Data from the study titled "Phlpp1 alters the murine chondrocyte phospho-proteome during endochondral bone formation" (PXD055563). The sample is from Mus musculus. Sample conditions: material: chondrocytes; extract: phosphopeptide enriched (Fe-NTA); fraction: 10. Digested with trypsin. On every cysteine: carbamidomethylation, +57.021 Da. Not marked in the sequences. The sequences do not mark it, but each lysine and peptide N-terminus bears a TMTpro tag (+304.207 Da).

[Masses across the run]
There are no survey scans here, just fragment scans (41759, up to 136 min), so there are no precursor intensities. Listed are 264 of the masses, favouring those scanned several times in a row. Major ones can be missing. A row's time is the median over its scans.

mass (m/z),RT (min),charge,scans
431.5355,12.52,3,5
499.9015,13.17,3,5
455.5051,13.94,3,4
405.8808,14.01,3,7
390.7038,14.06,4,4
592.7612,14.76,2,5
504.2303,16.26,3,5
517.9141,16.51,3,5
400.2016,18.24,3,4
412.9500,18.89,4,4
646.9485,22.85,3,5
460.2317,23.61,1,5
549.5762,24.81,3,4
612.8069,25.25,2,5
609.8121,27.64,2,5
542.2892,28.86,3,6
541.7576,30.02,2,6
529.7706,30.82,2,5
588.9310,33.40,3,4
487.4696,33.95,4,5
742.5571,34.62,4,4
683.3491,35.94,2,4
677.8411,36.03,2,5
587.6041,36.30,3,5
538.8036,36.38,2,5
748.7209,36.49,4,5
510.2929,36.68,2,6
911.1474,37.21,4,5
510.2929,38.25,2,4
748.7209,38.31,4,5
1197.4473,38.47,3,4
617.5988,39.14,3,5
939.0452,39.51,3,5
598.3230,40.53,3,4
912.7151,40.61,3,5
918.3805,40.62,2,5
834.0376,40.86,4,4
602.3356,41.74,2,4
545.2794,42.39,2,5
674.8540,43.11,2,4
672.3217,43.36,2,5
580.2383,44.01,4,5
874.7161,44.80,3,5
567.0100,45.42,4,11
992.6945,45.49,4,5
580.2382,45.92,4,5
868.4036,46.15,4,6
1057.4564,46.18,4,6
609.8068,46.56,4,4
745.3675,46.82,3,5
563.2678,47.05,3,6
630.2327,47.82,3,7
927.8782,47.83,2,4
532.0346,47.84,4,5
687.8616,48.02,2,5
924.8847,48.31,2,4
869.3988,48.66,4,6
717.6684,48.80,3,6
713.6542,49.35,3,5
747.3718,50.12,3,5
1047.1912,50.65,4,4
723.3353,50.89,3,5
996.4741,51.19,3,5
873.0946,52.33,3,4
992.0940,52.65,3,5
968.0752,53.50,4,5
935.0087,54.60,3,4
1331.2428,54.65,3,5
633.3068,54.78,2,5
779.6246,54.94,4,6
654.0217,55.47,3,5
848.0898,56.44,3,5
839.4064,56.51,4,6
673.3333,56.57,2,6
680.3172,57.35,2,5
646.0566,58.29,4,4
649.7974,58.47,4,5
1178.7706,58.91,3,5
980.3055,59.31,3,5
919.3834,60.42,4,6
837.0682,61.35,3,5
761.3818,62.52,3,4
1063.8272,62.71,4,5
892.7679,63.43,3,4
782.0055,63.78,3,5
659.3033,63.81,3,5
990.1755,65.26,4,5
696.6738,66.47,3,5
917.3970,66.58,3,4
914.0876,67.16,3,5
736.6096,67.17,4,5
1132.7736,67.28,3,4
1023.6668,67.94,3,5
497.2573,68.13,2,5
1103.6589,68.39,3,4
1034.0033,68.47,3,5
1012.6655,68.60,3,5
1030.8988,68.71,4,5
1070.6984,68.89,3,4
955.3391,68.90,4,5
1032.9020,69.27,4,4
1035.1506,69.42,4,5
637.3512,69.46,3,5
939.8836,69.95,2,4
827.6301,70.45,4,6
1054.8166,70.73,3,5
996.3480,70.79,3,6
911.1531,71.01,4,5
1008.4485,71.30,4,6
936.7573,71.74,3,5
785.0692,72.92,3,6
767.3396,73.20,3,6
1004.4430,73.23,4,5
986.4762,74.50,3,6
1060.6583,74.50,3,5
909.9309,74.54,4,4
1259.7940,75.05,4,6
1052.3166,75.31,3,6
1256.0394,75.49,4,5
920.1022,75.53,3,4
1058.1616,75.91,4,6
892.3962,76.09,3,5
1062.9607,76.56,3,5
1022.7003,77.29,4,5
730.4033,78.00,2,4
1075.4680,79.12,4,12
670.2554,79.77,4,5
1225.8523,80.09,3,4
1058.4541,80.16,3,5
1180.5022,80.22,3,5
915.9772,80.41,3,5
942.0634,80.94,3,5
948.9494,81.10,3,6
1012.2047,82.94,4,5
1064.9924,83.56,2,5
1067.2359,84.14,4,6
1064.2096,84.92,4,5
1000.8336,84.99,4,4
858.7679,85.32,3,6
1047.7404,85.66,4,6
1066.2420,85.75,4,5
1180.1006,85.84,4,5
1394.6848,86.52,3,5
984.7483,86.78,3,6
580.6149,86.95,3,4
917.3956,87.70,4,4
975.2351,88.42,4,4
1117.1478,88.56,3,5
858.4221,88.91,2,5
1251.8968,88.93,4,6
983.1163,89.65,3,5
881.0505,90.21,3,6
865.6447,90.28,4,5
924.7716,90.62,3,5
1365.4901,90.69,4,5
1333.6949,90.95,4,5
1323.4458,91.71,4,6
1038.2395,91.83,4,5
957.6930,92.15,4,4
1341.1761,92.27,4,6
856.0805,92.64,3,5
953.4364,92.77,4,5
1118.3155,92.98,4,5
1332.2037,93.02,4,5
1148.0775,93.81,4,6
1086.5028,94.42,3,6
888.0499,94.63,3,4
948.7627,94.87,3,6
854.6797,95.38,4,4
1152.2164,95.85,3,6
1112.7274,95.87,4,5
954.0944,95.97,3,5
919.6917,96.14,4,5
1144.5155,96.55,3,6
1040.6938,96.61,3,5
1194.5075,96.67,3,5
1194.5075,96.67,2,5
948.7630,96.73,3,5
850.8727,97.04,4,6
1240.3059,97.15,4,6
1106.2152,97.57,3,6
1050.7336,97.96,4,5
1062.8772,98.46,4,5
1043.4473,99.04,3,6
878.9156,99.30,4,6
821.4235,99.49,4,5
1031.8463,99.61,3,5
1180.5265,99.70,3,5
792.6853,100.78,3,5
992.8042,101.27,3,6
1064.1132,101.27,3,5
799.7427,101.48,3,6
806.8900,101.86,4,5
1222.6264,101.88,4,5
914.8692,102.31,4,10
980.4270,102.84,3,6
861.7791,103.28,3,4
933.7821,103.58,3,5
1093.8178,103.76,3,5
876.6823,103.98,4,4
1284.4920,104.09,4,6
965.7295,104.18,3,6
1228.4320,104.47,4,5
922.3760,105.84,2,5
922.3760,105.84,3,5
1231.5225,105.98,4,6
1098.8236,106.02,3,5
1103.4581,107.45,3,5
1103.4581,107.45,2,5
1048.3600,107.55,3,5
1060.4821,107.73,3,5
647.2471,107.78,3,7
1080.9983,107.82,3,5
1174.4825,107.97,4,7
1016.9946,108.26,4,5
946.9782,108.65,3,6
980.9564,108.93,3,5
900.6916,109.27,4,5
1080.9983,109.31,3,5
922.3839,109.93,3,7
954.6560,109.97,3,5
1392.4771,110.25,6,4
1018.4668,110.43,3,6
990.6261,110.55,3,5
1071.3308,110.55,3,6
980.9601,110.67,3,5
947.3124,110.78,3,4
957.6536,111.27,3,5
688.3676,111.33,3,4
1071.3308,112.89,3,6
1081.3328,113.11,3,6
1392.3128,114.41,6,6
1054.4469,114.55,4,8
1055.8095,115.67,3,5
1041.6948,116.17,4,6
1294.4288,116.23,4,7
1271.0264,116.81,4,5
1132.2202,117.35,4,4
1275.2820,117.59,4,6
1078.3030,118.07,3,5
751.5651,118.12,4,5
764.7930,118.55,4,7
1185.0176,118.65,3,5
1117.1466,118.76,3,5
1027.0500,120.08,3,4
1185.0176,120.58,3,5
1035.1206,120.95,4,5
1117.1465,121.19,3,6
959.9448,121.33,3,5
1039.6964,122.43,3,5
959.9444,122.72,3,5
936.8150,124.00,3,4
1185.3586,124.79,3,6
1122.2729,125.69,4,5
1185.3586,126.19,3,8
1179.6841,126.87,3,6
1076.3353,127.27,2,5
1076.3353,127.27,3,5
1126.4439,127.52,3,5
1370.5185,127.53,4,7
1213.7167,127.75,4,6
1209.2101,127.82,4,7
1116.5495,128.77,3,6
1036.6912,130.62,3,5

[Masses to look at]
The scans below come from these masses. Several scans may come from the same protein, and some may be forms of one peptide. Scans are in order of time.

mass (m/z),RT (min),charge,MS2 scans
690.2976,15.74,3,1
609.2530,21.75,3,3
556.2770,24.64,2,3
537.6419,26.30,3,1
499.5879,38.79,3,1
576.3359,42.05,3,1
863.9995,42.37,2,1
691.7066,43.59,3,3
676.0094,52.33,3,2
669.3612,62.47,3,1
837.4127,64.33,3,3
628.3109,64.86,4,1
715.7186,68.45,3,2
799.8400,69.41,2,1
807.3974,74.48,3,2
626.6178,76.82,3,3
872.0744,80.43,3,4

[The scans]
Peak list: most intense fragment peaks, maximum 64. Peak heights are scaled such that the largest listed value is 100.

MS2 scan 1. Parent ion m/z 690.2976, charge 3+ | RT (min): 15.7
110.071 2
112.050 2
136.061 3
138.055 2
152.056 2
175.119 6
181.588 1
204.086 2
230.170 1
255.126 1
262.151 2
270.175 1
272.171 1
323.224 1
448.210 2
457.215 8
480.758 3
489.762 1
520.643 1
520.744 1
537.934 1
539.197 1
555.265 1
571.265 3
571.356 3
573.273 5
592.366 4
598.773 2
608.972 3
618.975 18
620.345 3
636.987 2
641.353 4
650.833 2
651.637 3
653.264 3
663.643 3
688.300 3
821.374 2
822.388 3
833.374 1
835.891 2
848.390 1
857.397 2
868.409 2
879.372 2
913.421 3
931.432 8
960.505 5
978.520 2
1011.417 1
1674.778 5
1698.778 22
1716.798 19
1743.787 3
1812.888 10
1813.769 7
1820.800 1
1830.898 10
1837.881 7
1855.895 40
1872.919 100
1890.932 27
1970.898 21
Interpretation: S(+79.97)RESVDS(+79.97)RDSSHSR [70%]; alternatively SRES(+79.97)VDS(+79.97)RDSSHSR [15%]
From: Thyroid hormone receptor-associated protein 3 (Thrap3, Q569Z6)
Assignments, assuming the first: y8-H3PO4^2 (457.215) | y1 (175.119) | y5 (573.273) | b6-H3PO4 (960.505) | b6-H3PO4^2 (480.758) | y8-H3PO4 (913.421) | y6 (688.300) | imm(H) (110.071) | y2 (262.151) | y5-H2O (555.265) | b6-H2O^2 (520.744)

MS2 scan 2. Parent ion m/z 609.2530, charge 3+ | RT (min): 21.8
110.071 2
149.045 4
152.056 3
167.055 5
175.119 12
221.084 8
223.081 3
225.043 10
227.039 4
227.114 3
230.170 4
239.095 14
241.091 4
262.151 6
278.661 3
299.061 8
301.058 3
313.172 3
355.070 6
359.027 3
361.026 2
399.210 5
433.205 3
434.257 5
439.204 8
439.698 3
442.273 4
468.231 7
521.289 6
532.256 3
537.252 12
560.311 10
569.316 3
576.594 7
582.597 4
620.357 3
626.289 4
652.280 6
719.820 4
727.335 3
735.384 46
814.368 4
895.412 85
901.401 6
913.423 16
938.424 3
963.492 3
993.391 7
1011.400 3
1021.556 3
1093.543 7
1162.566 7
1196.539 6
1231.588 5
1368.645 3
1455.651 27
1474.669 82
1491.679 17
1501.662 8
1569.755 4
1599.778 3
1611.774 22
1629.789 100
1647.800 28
Interpretation: ESVDSRDS(+79.97)S(+79.97)HSR [95%]
From: Thyroid hormone receptor-associated protein 3 (Thrap3, Q569Z6)
Assignments: b4 (735.384) | y1 (175.119) | y8-H3PO4 (993.391) | b8-H3PO4 (1162.566) | b7 (1093.543) | parent-H3PO4^3 (576.594) | y4-H3PO4 (468.231) | y2 (262.151) | b2 (521.289) | y3 (399.210) | b1 (434.257) | b3 (620.357) | imm(H) (110.071)

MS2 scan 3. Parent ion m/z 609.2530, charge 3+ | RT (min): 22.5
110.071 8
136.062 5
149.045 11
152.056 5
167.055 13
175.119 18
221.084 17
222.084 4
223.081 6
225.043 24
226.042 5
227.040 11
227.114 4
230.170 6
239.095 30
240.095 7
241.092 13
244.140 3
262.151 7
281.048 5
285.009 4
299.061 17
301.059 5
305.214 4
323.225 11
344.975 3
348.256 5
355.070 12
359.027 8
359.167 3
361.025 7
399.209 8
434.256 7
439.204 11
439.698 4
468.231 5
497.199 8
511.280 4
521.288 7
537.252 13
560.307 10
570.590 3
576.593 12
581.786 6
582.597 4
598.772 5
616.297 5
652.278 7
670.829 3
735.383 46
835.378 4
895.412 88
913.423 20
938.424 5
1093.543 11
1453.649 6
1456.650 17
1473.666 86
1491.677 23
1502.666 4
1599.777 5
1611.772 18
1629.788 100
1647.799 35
The same precursor as scan 2. Recurring here: scan 2's b1, b2, b4, b7, y1, y2 and y3.
Interpretation: ESVDSRDS(+79.97)S(+79.97)HSR [90%]; alternatively ESVDS(+79.97)RDSS(+79.97)HSR [5%]
From: Thyroid hormone receptor-associated protein 3 (Thrap3, Q569Z6)
Assignments, assuming the first: b4 (735.383) | y1 (175.119) | parent-H3PO4^3 (576.593) | b7 (1093.543) | y8-H3PO4^2 (497.199) | y3 (399.209) | imm(H) (110.071) | y2 (262.151) | b2 (521.288) | b1 (434.256) | b8-H3PO4^2 (581.786) | y4-H3PO4 (468.231) | tag ion (305.214) | y2-H2O (244.140)

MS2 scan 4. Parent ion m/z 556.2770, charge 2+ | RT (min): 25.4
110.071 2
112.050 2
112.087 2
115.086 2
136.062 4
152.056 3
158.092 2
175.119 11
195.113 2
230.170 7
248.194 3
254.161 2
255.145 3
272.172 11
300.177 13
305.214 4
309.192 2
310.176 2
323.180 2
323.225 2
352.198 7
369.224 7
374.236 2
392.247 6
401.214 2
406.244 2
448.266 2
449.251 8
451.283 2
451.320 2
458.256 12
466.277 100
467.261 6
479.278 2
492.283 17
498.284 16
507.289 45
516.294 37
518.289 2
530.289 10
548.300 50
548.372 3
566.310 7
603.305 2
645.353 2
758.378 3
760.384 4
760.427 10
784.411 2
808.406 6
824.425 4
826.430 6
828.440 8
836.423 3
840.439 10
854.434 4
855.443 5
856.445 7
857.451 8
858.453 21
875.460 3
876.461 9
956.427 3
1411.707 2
Interpretation: SSS(+79.97)PPPR [99%]
From: Thyroid hormone receptor-associated protein 3 (Thrap3, Q569Z6) (or a close relative)
Assignments: y4 (466.277) | b3-H3PO4 (548.300) | parent-H3PO4^2 (507.289) | y1 (175.119) | y2 (272.172) | y4-NH3 (449.251) | y3-NH3 (352.198) | y3 (369.224) | b1 (392.247) | tag ion (305.214) | y2-NH3 (255.145) | imm(R-NH3) (112.087) | b2 (479.278) | y4-H2O (448.266) | internal PP (195.113) | y2-H2O (254.161) | b4-H3PO4 (645.353) | a2 (451.283) | y1-NH3 (158.092)

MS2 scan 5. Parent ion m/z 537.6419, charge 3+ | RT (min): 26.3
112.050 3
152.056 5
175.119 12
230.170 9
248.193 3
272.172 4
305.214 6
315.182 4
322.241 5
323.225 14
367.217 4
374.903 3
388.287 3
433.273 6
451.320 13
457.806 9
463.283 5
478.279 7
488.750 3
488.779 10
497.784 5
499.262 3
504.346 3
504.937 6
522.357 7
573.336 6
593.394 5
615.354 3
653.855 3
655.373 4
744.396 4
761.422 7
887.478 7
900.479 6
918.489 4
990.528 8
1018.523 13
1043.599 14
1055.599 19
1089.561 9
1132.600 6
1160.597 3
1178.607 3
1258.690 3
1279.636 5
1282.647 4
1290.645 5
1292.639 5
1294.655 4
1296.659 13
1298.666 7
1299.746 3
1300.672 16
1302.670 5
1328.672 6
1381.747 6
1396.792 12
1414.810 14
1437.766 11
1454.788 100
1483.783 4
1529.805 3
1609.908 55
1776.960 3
Interpretation: RGNEQEAAK [90%]
From: Thyroid hormone receptor-associated protein 3 (Thrap3, Q569Z6)
Assignments: y1 (451.320) | b6 (1018.523) | b7 (1089.561) | a6 (990.528) | b4 (761.422) | y2 (522.357) | tag ion (305.214) | y8-H2O (1132.600) | y3 (593.394) | b4-NH3 (744.396) | b8 (1160.597) | b3-NH3 (615.354) | y2-H2O (504.346)

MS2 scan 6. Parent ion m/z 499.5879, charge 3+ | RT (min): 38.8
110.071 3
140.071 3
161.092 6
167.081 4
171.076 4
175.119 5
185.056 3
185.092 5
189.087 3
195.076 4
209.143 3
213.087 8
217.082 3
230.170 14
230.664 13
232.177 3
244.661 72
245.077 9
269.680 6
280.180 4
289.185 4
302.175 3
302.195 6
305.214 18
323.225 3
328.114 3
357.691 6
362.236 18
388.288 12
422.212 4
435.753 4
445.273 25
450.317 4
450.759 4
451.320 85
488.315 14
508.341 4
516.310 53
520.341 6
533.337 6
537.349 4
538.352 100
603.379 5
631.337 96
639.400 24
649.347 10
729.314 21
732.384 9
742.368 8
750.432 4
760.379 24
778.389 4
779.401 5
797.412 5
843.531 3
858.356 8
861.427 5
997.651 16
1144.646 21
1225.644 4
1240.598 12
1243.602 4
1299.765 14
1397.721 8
Interpretation: GT(+79.97)ADETSK [99%]
From: AP-2 complex subunit mu (Ap2m1, P84091)
Assignments: y2 (538.352) | b4-H3PO4 (631.337) | y1 (451.320) | b3-H3PO4 (516.310) | b2-H3PO4 (445.273) | y3 (639.400) | b5-H3PO4 (760.379) | b4 (729.314) | b1 (362.236) | tag ion (305.214) | internal DE (245.077) | b5 (858.356) | y2^2 (269.680) | internal TS-CO (161.092) | y2-H2O (520.341) | b6-H3PO4 (861.427) | internal TS-H2O (171.076) | y4-H2O (750.432) | internal TS (189.087) | internal DE-CO (217.082)

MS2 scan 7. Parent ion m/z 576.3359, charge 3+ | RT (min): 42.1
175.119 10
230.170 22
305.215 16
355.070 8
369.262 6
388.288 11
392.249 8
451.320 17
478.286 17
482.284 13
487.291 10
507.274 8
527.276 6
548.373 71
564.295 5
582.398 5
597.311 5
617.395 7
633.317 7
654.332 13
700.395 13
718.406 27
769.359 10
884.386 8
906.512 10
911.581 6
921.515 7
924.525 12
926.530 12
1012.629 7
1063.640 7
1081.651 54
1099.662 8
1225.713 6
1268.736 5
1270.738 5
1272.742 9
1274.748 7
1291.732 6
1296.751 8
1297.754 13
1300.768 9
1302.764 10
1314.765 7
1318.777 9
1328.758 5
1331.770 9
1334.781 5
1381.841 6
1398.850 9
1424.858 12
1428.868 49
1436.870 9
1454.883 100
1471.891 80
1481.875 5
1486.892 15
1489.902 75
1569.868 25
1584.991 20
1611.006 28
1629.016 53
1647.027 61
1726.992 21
Interpretation: KSSTS(+79.97)PK [90%]
From: Thyroid hormone receptor-associated protein 3 (Thrap3, Q569Z6)
Assignments: y2 (548.373) | b5-H3PO4 (1081.651) | parent (1726.992) | y1 (451.320) | tag ion (305.215) | b4 (1012.629) | y3-H3PO4 (617.395) | b3 (911.581) | b1^2 (369.262)

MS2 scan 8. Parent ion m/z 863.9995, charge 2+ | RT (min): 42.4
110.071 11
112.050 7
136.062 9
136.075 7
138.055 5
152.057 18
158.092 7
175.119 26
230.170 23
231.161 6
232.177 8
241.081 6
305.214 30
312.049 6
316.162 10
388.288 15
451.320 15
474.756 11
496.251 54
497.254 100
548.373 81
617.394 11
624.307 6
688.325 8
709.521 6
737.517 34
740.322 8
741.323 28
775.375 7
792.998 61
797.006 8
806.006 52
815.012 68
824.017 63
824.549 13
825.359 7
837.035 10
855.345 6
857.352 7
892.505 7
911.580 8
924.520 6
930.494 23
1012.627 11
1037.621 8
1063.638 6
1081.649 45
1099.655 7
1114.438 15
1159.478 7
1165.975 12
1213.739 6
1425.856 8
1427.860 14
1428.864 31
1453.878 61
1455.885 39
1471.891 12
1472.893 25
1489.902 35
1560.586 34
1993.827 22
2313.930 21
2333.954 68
Same neutral mass as scan 7, in a different charge state and at about the same time. Recurring here: that scan's b3, b4, y1 and y2.
Interpretation: KSSTS(+79.97)PK [99%]
From: Thyroid hormone receptor-associated protein 3 (Thrap3, Q569Z6)
Assignments: y2 (548.373) | parent-H3PO4^2 (815.012) | b5-H3PO4 (1081.649) | b1 (737.517) | tag ion (305.214) | y1 (451.320) | b2 (824.549) | b4 (1012.627) | y3-H3PO4 (617.394) | b3 (911.580) | y6-H3PO4 (892.505) | a1 (709.521)

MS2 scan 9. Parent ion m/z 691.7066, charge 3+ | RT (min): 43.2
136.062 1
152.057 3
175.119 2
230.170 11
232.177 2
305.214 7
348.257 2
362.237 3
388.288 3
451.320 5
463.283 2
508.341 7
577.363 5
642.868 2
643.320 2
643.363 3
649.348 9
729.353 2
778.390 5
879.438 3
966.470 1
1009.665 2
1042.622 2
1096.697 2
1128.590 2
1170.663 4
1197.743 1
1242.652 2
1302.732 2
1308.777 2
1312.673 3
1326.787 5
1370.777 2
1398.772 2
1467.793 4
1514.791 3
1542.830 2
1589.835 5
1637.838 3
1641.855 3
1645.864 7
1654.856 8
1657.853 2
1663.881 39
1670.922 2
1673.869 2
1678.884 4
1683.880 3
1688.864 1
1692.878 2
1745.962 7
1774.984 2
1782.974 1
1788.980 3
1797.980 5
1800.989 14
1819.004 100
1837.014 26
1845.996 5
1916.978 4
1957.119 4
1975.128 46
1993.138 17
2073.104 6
Interpretation: GTADETSKS(+79.97)GK [90%]
From: AP-2 complex subunit mu (Ap2m1, P84091)
Assignments: b4 (649.348) | tag ion (305.214) | y2 (508.341) | parent (2073.104) | y7-H3PO4 (1326.787) | y3-H3PO4 (577.363) | b5 (778.390) | y1 (451.320) | b9-H3PO4 (1467.793) | b1 (362.237) | b6 (879.438) | y4-H3PO4 (1009.665) | b8 (1398.772) | y5-H3PO4 (1096.697) | b2 (463.283) | a8 (1370.777) | b7 (966.470) | y6-H3PO4 (1197.743)

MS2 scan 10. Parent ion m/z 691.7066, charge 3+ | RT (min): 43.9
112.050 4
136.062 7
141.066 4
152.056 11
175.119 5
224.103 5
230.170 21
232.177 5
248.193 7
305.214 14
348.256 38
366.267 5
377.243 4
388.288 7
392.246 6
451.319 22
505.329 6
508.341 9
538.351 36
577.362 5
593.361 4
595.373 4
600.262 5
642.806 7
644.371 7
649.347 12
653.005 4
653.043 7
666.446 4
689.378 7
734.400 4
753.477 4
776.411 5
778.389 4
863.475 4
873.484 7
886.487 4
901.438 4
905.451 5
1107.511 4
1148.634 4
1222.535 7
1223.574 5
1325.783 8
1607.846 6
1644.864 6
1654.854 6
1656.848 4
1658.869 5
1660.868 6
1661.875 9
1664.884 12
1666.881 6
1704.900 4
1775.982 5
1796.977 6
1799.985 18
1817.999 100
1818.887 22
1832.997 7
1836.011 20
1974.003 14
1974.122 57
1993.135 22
Interpretation: GTADETS(+79.97)KSGK [35%]; alternatively GTADET(+79.97)SKSGK [30%]; alternatively GTADETSKS(+79.97)GK [25%]
From: AP-2 complex subunit mu (Ap2m1, P84091)
Assignments, assuming the first: y1 (451.319) | tag ion (305.214) | b4 (649.347) | y2 (508.341) | y3-H2O (577.362) | b9-H3PO4^2 (734.400) | b5 (778.389) | y3 (595.373)

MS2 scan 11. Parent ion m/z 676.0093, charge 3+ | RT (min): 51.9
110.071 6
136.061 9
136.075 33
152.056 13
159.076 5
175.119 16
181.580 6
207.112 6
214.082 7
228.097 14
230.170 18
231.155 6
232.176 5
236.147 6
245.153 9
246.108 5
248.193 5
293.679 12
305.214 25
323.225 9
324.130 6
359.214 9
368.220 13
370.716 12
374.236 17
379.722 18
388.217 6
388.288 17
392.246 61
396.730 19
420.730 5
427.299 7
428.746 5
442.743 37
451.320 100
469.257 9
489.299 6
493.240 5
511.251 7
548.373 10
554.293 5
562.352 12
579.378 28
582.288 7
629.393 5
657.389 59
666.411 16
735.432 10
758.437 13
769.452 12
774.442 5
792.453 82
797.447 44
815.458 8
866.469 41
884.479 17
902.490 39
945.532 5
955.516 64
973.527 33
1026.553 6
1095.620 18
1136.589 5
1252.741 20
Interpretation: SPPATGSAYGS(+79.97)SQK [98%]
From: Thyroid hormone receptor-associated protein 3 (Thrap3, Q569Z6)
Assignments: y1 (451.320) | y5-H3PO4 (792.453) | b8-H2O (955.516) | b1 (392.246) | b4 (657.389) | b6-H2O (797.447) | b7 (902.490) | imm(Y) (136.075) | b8 (973.527) | y2 (579.378) | tag ion (305.214) | y5-H3PO4^2 (396.730) | b7-H2O (884.479) | y3 (666.411) | internal TGS-H2O (228.097) | y4-H3PO4^2 (368.220) | b5 (758.437) | y2-NH3 (562.352) | y4-H3PO4 (735.432) | b6 (815.458) | internal PPATGS (511.251) | y7-H3PO4 (1026.553) | b2 (489.299) | a4 (629.393) | a8 (945.532) | internal TG (159.076) | b9 (1136.589) | internal TGS (246.108)

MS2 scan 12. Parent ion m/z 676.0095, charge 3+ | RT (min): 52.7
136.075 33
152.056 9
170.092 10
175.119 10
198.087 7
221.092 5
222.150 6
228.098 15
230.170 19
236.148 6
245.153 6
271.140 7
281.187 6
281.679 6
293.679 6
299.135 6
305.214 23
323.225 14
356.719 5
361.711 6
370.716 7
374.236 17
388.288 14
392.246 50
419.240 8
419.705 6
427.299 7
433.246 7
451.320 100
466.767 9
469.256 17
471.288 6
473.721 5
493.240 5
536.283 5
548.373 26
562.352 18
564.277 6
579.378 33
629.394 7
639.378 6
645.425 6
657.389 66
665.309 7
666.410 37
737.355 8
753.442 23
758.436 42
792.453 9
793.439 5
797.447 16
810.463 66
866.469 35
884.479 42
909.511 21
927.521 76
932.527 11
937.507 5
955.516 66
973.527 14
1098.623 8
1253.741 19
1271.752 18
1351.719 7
The same precursor as scan 11. A modification may sit on another residue here, which would move the fragments between the two sites. The peaks in common include that scan's b1, b4, b5, y1, y2 and y3.
Interpretation: SPPATGS(+79.97)AYGSSQK [70%]; alternatively SPPAT(+79.97)GSAYGSSQK [20%]; alternatively S(+79.97)PPATGSAYGSSQK [5%]
From: Thyroid hormone receptor-associated protein 3 (Thrap3, Q569Z6)
Assignments, assuming the first: y1 (451.320) | b4 (657.389) | b8-H3PO4 (955.516) | y5 (810.463) | b1 (392.246) | b5 (758.436) | b7-H3PO4 (884.479) | y3 (666.410) | imm(Y) (136.075) | y2 (579.378) | y4 (753.442) | tag ion (305.214) | y2-NH3 (562.352) | b6-H2O (797.447) | y6 (973.527) | y5-H2O (792.453) | a4 (629.394) | y2-NH3^2 (281.679) | b2-H2O (471.288) | b4-H2O (639.378) | internal YG (221.092) | y5-NH3 (793.439)

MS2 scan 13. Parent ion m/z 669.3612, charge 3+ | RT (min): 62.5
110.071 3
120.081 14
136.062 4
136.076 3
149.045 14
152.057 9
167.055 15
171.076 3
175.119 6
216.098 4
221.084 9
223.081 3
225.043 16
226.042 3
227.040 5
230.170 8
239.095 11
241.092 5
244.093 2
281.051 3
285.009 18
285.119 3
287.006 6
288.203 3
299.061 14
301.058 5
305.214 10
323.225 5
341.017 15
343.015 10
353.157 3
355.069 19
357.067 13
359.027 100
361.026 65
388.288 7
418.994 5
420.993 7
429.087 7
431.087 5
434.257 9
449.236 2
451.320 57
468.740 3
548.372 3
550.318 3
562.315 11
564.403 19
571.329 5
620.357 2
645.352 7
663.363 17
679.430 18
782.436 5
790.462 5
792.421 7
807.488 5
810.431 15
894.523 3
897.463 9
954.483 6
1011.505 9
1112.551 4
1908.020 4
Interpretation: EQTFSGGTSQDIK [99%]
From: Thyroid hormone receptor-associated protein 3 (Thrap3, Q569Z6)
Assignments: y1 (451.320) | y2 (564.403) | y3 (679.430) | b3 (663.363) | b4 (810.431) | imm(F) (120.081) | b2 (562.315) | tag ion (305.214) | b7 (1011.505) | b1 (434.257) | b5 (897.463) | b3-H2O (645.352) | b4-H2O (792.421) | b6 (954.483) | y4-NH3 (790.462) | a4 (782.436) | y4 (807.488) | internal GGT (216.098) | b8 (1112.551) | y5 (894.523)

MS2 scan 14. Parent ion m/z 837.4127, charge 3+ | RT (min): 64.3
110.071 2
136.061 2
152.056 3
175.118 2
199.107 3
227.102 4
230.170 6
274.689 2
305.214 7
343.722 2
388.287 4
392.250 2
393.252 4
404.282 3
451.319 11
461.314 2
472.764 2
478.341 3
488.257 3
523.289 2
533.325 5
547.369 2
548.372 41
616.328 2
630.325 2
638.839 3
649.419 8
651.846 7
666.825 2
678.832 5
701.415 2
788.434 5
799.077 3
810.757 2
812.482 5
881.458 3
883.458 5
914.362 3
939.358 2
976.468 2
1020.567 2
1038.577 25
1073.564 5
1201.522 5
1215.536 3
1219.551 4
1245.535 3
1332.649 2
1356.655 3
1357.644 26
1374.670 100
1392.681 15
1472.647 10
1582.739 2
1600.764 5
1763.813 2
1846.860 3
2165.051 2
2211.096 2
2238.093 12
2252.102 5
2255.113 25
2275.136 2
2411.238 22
Interpretation: RS(+79.97)REEEWDPEYTPK [99%]
From: Thyroid hormone receptor-associated protein 3 (Thrap3, Q569Z6)
Assignments: b8-H3PO4 (1374.670) | y2 (548.372) | y6 (1038.577) | y1 (451.319) | b8 (1472.647) | y3 (649.419) | tag ion (305.214) | b10-H3PO4 (1600.764) | b6-H3PO4 (1073.564) | y4 (812.482) | internal PE (227.102) | internal TP (199.107) | b7-H3PO4^2 (630.325) | b11-H3PO4 (1763.813) | b1 (461.314) | y13-H3PO4^2 (976.468) | y2^2 (274.689) | y6-H2O (1020.567) | b3-H3PO4^2 (343.722) | b5-H3PO4^2 (472.764)

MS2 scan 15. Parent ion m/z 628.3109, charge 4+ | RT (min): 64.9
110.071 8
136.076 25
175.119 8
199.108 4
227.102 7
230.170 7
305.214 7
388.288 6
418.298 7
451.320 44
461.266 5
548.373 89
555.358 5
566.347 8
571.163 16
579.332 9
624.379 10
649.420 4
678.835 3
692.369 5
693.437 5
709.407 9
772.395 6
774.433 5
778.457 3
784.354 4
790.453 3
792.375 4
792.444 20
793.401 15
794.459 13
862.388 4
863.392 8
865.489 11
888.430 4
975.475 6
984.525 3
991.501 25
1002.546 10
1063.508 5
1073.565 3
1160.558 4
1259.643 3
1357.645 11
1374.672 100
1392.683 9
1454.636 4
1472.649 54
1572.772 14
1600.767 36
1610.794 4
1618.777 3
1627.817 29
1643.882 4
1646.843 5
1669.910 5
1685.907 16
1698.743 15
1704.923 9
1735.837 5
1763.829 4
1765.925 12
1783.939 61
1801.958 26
Same neutral mass as scan 14, at another charge. Recurring here: that scan's b8, y1, y2 and y3.
Interpretation: RS(+79.97)REEEWDPEYTPK [98%]
From: Thyroid hormone receptor-associated protein 3 (Thrap3, Q569Z6)
Assignments: b8-H3PO4 (1374.672) | y2 (548.373) | b8 (1472.649) | y1 (451.320) | b10-H3PO4 (1600.767) | imm(Y) (136.076) | b10 (1698.743) | tag ion (305.214) | internal PE (227.102) | b11-H3PO4 (1763.829) | b8-H2O (1454.636) | internal TP (199.108) | y3 (649.420) | b6-H3PO4 (1073.565) | b7-H3PO4 (1259.643)

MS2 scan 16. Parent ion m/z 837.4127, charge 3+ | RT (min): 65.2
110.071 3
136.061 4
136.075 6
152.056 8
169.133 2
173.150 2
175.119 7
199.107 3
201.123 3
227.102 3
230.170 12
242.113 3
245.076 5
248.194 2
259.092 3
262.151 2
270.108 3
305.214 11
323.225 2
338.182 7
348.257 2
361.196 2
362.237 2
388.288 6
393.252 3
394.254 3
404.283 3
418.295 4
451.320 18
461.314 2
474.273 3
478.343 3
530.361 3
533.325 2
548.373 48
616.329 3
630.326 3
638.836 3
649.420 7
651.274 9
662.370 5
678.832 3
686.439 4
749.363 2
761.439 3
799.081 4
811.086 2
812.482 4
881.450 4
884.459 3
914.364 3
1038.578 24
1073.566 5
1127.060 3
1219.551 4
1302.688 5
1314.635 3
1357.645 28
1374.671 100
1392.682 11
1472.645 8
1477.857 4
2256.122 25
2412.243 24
Same precursor as scan 14. Recurring here: scan 14's b1, b8, y1, y2, y3, y4 and y6.
Interpretation: RS(+79.97)REEEWDPEYTPK [99%]
From: Thyroid hormone receptor-associated protein 3 (Thrap3, Q569Z6)
Assignments: b8-H3PO4 (1374.671) | y2 (548.373) | y6 (1038.578) | y1 (451.320) | tag ion (305.214) | b8 (1472.645) | y3 (649.420) | imm(Y) (136.075) | b6-H3PO4 (1073.566) | y4 (812.482) | b3-H3PO4 (686.439) | b7-H3PO4^2 (630.326) | internal PE (227.102) | y2-H2O (530.361) | internal EE (259.092) | internal TP (199.107) | b1 (461.314)

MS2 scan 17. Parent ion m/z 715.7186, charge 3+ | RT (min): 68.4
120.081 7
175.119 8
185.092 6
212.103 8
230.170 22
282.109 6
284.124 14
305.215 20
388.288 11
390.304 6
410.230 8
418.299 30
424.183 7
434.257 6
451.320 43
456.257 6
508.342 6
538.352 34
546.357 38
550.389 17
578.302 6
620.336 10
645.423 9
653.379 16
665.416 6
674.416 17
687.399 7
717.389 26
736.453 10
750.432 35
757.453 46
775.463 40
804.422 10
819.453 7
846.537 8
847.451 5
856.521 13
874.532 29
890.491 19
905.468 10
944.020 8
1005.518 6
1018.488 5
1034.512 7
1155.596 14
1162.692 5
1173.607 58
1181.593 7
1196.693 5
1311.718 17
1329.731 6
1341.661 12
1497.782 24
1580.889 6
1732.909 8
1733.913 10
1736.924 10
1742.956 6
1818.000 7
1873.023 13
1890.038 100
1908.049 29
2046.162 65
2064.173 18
Interpretation: EKGGFS(+79.97)DADVK [90%]
From: Thyroid hormone receptor-associated protein 3 (Thrap3, Q569Z6)
Assignments: y1 (451.320) | b9-H3PO4 (1497.782) | tag ion (305.215) | b7-H3PO4 (1311.718) | y2 (550.389) | y4 (736.453) | imm(F) (120.081) | b1 (434.257) | y3 (665.416) | b6-H3PO4 (1196.693) | y10-H2O^2 (847.451)

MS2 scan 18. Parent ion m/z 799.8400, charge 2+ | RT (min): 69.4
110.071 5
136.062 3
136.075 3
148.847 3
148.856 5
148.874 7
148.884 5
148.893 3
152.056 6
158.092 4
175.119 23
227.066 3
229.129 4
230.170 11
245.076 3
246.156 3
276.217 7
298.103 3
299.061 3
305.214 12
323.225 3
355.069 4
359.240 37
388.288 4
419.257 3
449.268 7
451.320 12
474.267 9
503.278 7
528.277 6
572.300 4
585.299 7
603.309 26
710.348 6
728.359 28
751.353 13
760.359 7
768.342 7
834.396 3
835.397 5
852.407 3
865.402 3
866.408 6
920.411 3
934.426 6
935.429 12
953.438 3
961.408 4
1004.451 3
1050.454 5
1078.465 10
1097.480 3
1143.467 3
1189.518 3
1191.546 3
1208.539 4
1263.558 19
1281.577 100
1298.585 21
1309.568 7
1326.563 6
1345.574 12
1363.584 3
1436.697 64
Interpretation: M(+15.99)DS(+79.97)FDEDLAR [99%]
From: Thyroid hormone receptor-associated protein 3 (Thrap3, Q569Z6)
Assignments: y3 (359.240) | y5 (603.309) | y1 (175.119) | tag ion (305.214) | y4 (474.267) | b2-CH4SO (503.278) | y5-H2O (585.299) | y8-H3PO4 (934.426) | y1-NH3 (158.092) | y2-NH3 (229.129) | y7 (865.402) | y2 (246.156)

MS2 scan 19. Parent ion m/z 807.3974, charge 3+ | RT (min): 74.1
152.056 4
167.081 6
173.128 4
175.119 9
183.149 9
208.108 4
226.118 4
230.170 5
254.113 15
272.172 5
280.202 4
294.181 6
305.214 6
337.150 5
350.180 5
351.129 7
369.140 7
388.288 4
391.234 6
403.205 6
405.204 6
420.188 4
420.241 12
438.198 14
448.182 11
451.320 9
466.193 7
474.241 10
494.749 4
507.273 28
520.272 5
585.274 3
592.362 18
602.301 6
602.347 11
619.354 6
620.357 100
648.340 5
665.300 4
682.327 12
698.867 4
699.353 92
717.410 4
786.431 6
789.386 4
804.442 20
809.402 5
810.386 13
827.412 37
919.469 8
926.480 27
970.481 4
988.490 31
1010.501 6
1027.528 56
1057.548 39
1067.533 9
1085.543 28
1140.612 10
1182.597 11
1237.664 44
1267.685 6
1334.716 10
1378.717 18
Interpretation: DSLPSDS(+79.97)PPITVQPQANNR [99%]
From: Late secretory pathway protein AVL9 homolog (Avl9, Q80U56)
Assignments: b3 (620.357) | y6 (699.353) | y9 (1027.528) | y11 (1237.664) | y7 (827.412) | b7-H3PO4 (988.490) | b8-H3PO4 (1085.543) | b2 (507.273) | y8 (926.480) | b5 (804.442) | a3 (592.362) | y7-NH3 (810.386) | b1 (420.241) | y6-NH3 (682.327) | b3-H2O (602.347) | b9-H3PO4 (1182.597) | y12 (1334.716) | y4 (474.241) | y10 (1140.612) | y1 (175.119) | b6 (919.469) | y3 (403.205) | y5 (602.301) | tag ion (305.214) | y9-NH3 (1010.501) | b5-H2O (786.431) | y6^2 (350.180) | internal QP (226.118) | b4 (717.410) | y5-NH3 (585.274)

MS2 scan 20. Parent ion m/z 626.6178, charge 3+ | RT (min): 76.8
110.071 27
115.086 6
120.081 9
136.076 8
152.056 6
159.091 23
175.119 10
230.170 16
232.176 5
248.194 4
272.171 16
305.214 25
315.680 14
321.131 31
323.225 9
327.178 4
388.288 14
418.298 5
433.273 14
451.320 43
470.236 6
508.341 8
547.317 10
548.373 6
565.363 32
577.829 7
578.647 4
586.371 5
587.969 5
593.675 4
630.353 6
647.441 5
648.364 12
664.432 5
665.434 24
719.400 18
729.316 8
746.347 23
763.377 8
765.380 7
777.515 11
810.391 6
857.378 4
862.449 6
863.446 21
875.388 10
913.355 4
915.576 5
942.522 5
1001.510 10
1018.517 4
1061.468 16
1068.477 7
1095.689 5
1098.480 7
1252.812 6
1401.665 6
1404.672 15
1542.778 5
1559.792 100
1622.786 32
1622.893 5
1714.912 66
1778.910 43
Interpretation: QNTAWEFEES(+79.97)PR [99%]
From: Trinucleotide repeat-containing gene 6C protein (Tnrc6c, Q3UHC0)
Assignments: tag ion (305.214) | y6-H3PO4 (746.347) | imm(W) (159.091) | b4 (719.400) | y8-H3PO4 (1061.468) | y2 (272.171) | b1 (433.273) | b3 (648.364) | y1 (175.119) | y7-H3PO4 (875.388) | b2 (547.317) | imm(F) (120.081) | y4-H3PO4 (470.236) | b3-H2O (630.353)

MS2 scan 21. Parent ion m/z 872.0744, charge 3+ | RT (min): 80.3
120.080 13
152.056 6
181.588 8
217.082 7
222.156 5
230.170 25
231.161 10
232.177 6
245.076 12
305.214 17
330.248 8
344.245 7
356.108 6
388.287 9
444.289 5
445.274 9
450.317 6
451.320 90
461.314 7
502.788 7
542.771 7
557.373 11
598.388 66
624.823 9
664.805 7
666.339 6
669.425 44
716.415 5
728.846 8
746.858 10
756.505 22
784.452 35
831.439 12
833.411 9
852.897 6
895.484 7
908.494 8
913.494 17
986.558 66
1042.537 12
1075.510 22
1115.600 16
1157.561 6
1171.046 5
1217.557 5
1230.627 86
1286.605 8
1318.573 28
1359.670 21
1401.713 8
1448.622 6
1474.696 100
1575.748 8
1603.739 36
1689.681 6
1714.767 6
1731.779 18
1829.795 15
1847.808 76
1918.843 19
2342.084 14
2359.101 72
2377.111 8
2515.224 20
Interpretation: RILS(+79.97)DDEDEDEEDAFK [99%]
From: DNA excision repair protein ERCC-6-like (Ercc6l, Q8BHK9)
Assignments: b10-H3PO4 (1474.696) | y1 (451.320) | b8-H3PO4 (1230.627) | b13-H3PO4 (1847.808) | b6-H3PO4 (986.558) | y2 (598.388) | y3 (669.425) | b11-H3PO4 (1603.739) | y4 (784.452) | b4-H3PO4 (756.505) | b9-H3PO4 (1359.670) | b14-H3PO4 (1918.843) | y5 (913.494) | tag ion (305.214) | b7-H3PO4 (1115.600) | imm(F) (120.080) | y6 (1042.537) | internal DE (245.076) | b2-NH3 (557.373) | b1^2 (231.161) | y8 (1286.605) | b6^2 (542.771) | internal DE-CO (217.082) | b3^2 (344.245) | b8^2 (664.805) | y5-H2O (895.484) | b1 (461.314) | y7 (1157.561)

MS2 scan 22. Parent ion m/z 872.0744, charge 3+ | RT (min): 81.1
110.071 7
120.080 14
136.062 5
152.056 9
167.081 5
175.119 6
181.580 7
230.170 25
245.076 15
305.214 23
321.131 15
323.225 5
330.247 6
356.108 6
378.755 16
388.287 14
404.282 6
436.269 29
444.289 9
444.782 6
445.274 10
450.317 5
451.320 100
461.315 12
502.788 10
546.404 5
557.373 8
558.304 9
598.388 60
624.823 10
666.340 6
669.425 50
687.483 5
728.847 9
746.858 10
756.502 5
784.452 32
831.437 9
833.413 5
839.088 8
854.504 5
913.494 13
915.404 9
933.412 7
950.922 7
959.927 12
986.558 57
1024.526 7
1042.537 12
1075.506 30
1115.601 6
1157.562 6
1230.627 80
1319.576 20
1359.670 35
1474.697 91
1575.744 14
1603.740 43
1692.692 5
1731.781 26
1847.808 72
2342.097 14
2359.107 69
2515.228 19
The same precursor as scan 21. The peaks in common include that scan's b1, y1, y2, y3, y4, y5, y6 and y7.
Interpretation: RILS(+79.97)DDEDEDEEDAFK [99%]
From: DNA excision repair protein ERCC-6-like (Ercc6l, Q8BHK9)
Assignments: y1 (451.320) | b10-H3PO4 (1474.697) | b8-H3PO4 (1230.627) | b13-H3PO4 (1847.808) | y2 (598.388) | b6-H3PO4 (986.558) | y3 (669.425) | b11-H3PO4 (1603.740) | b9-H3PO4 (1359.670) | y4 (784.452) | b5-H3PO4^2 (436.269) | tag ion (305.214) | b4-H3PO4^2 (378.755) | internal DE (245.076) | imm(F) (120.080) | y5 (913.494) | b1 (461.315) | b14-H3PO4^2 (959.927) | y6 (1042.537) | b7-H3PO4^2 (558.304) | b2-NH3 (557.373) | y6-H2O (1024.526) | b7-H3PO4 (1115.601) | y7 (1157.562) | b4-H3PO4 (756.502) | a2 (546.404) | b3 (687.483)

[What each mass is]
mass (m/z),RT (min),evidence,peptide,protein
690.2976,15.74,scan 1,S(+79.97)RESVDS(+79.97)RDSSHSR (site uncertain),Thrap3
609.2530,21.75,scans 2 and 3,ESVDSRDS(+79.97)S(+79.97)HSR,Thrap3
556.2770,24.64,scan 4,SSS(+79.97)PPPR,Thrap3 (or a close relative)
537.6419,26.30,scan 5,RGNEQEAAK,Thrap3
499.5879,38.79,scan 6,GT(+79.97)ADETSK,Ap2m1
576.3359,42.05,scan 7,KSSTS(+79.97)PK,Thrap3
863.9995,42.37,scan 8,KSSTS(+79.97)PK,Thrap3
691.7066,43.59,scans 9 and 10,GTADETSKS(+79.97)GK,Ap2m1
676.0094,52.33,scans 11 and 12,SPPATGSAYGS(+79.97)SQK,Thrap3
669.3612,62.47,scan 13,EQTFSGGTSQDIK,Thrap3
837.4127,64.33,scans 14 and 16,RS(+79.97)REEEWDPEYTPK,Thrap3
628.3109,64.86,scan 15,RS(+79.97)REEEWDPEYTPK,Thrap3
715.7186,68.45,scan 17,EKGGFS(+79.97)DADVK,Thrap3
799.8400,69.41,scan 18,M(+15.99)DS(+79.97)FDEDLAR,Thrap3
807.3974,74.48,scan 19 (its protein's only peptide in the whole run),DSLPSDS(+79.97)PPITVQPQANNR,Avl9 (rests on one peptide)
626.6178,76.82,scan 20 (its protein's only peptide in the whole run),QNTAWEFEES(+79.97)PR,Tnrc6c (rests on one peptide)
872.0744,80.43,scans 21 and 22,RILS(+79.97)DDEDEDEEDAFK,Ercc6l

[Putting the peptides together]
- Scans 1, 2, 3, 4, 5, 7, 8, 11, 12, 13, 14, 15, 16, 17 and 18: 10 peptides of Thyroid hormone receptor-associated protein 3 (Thrap3, Q569Z6). These scans cover residues 203-215, 320-333, 374-384, 530-536, 570-579, 657-665, 734-747, 859-872 and 911-917 of its 951 residues. 1 of the peptides could also come from a close relative.
- Scans 6, 9 and 10: 2 peptides of AP-2 complex subunit mu (Ap2m1, P84091). These scans cover residues 228-238 of its 435 residues.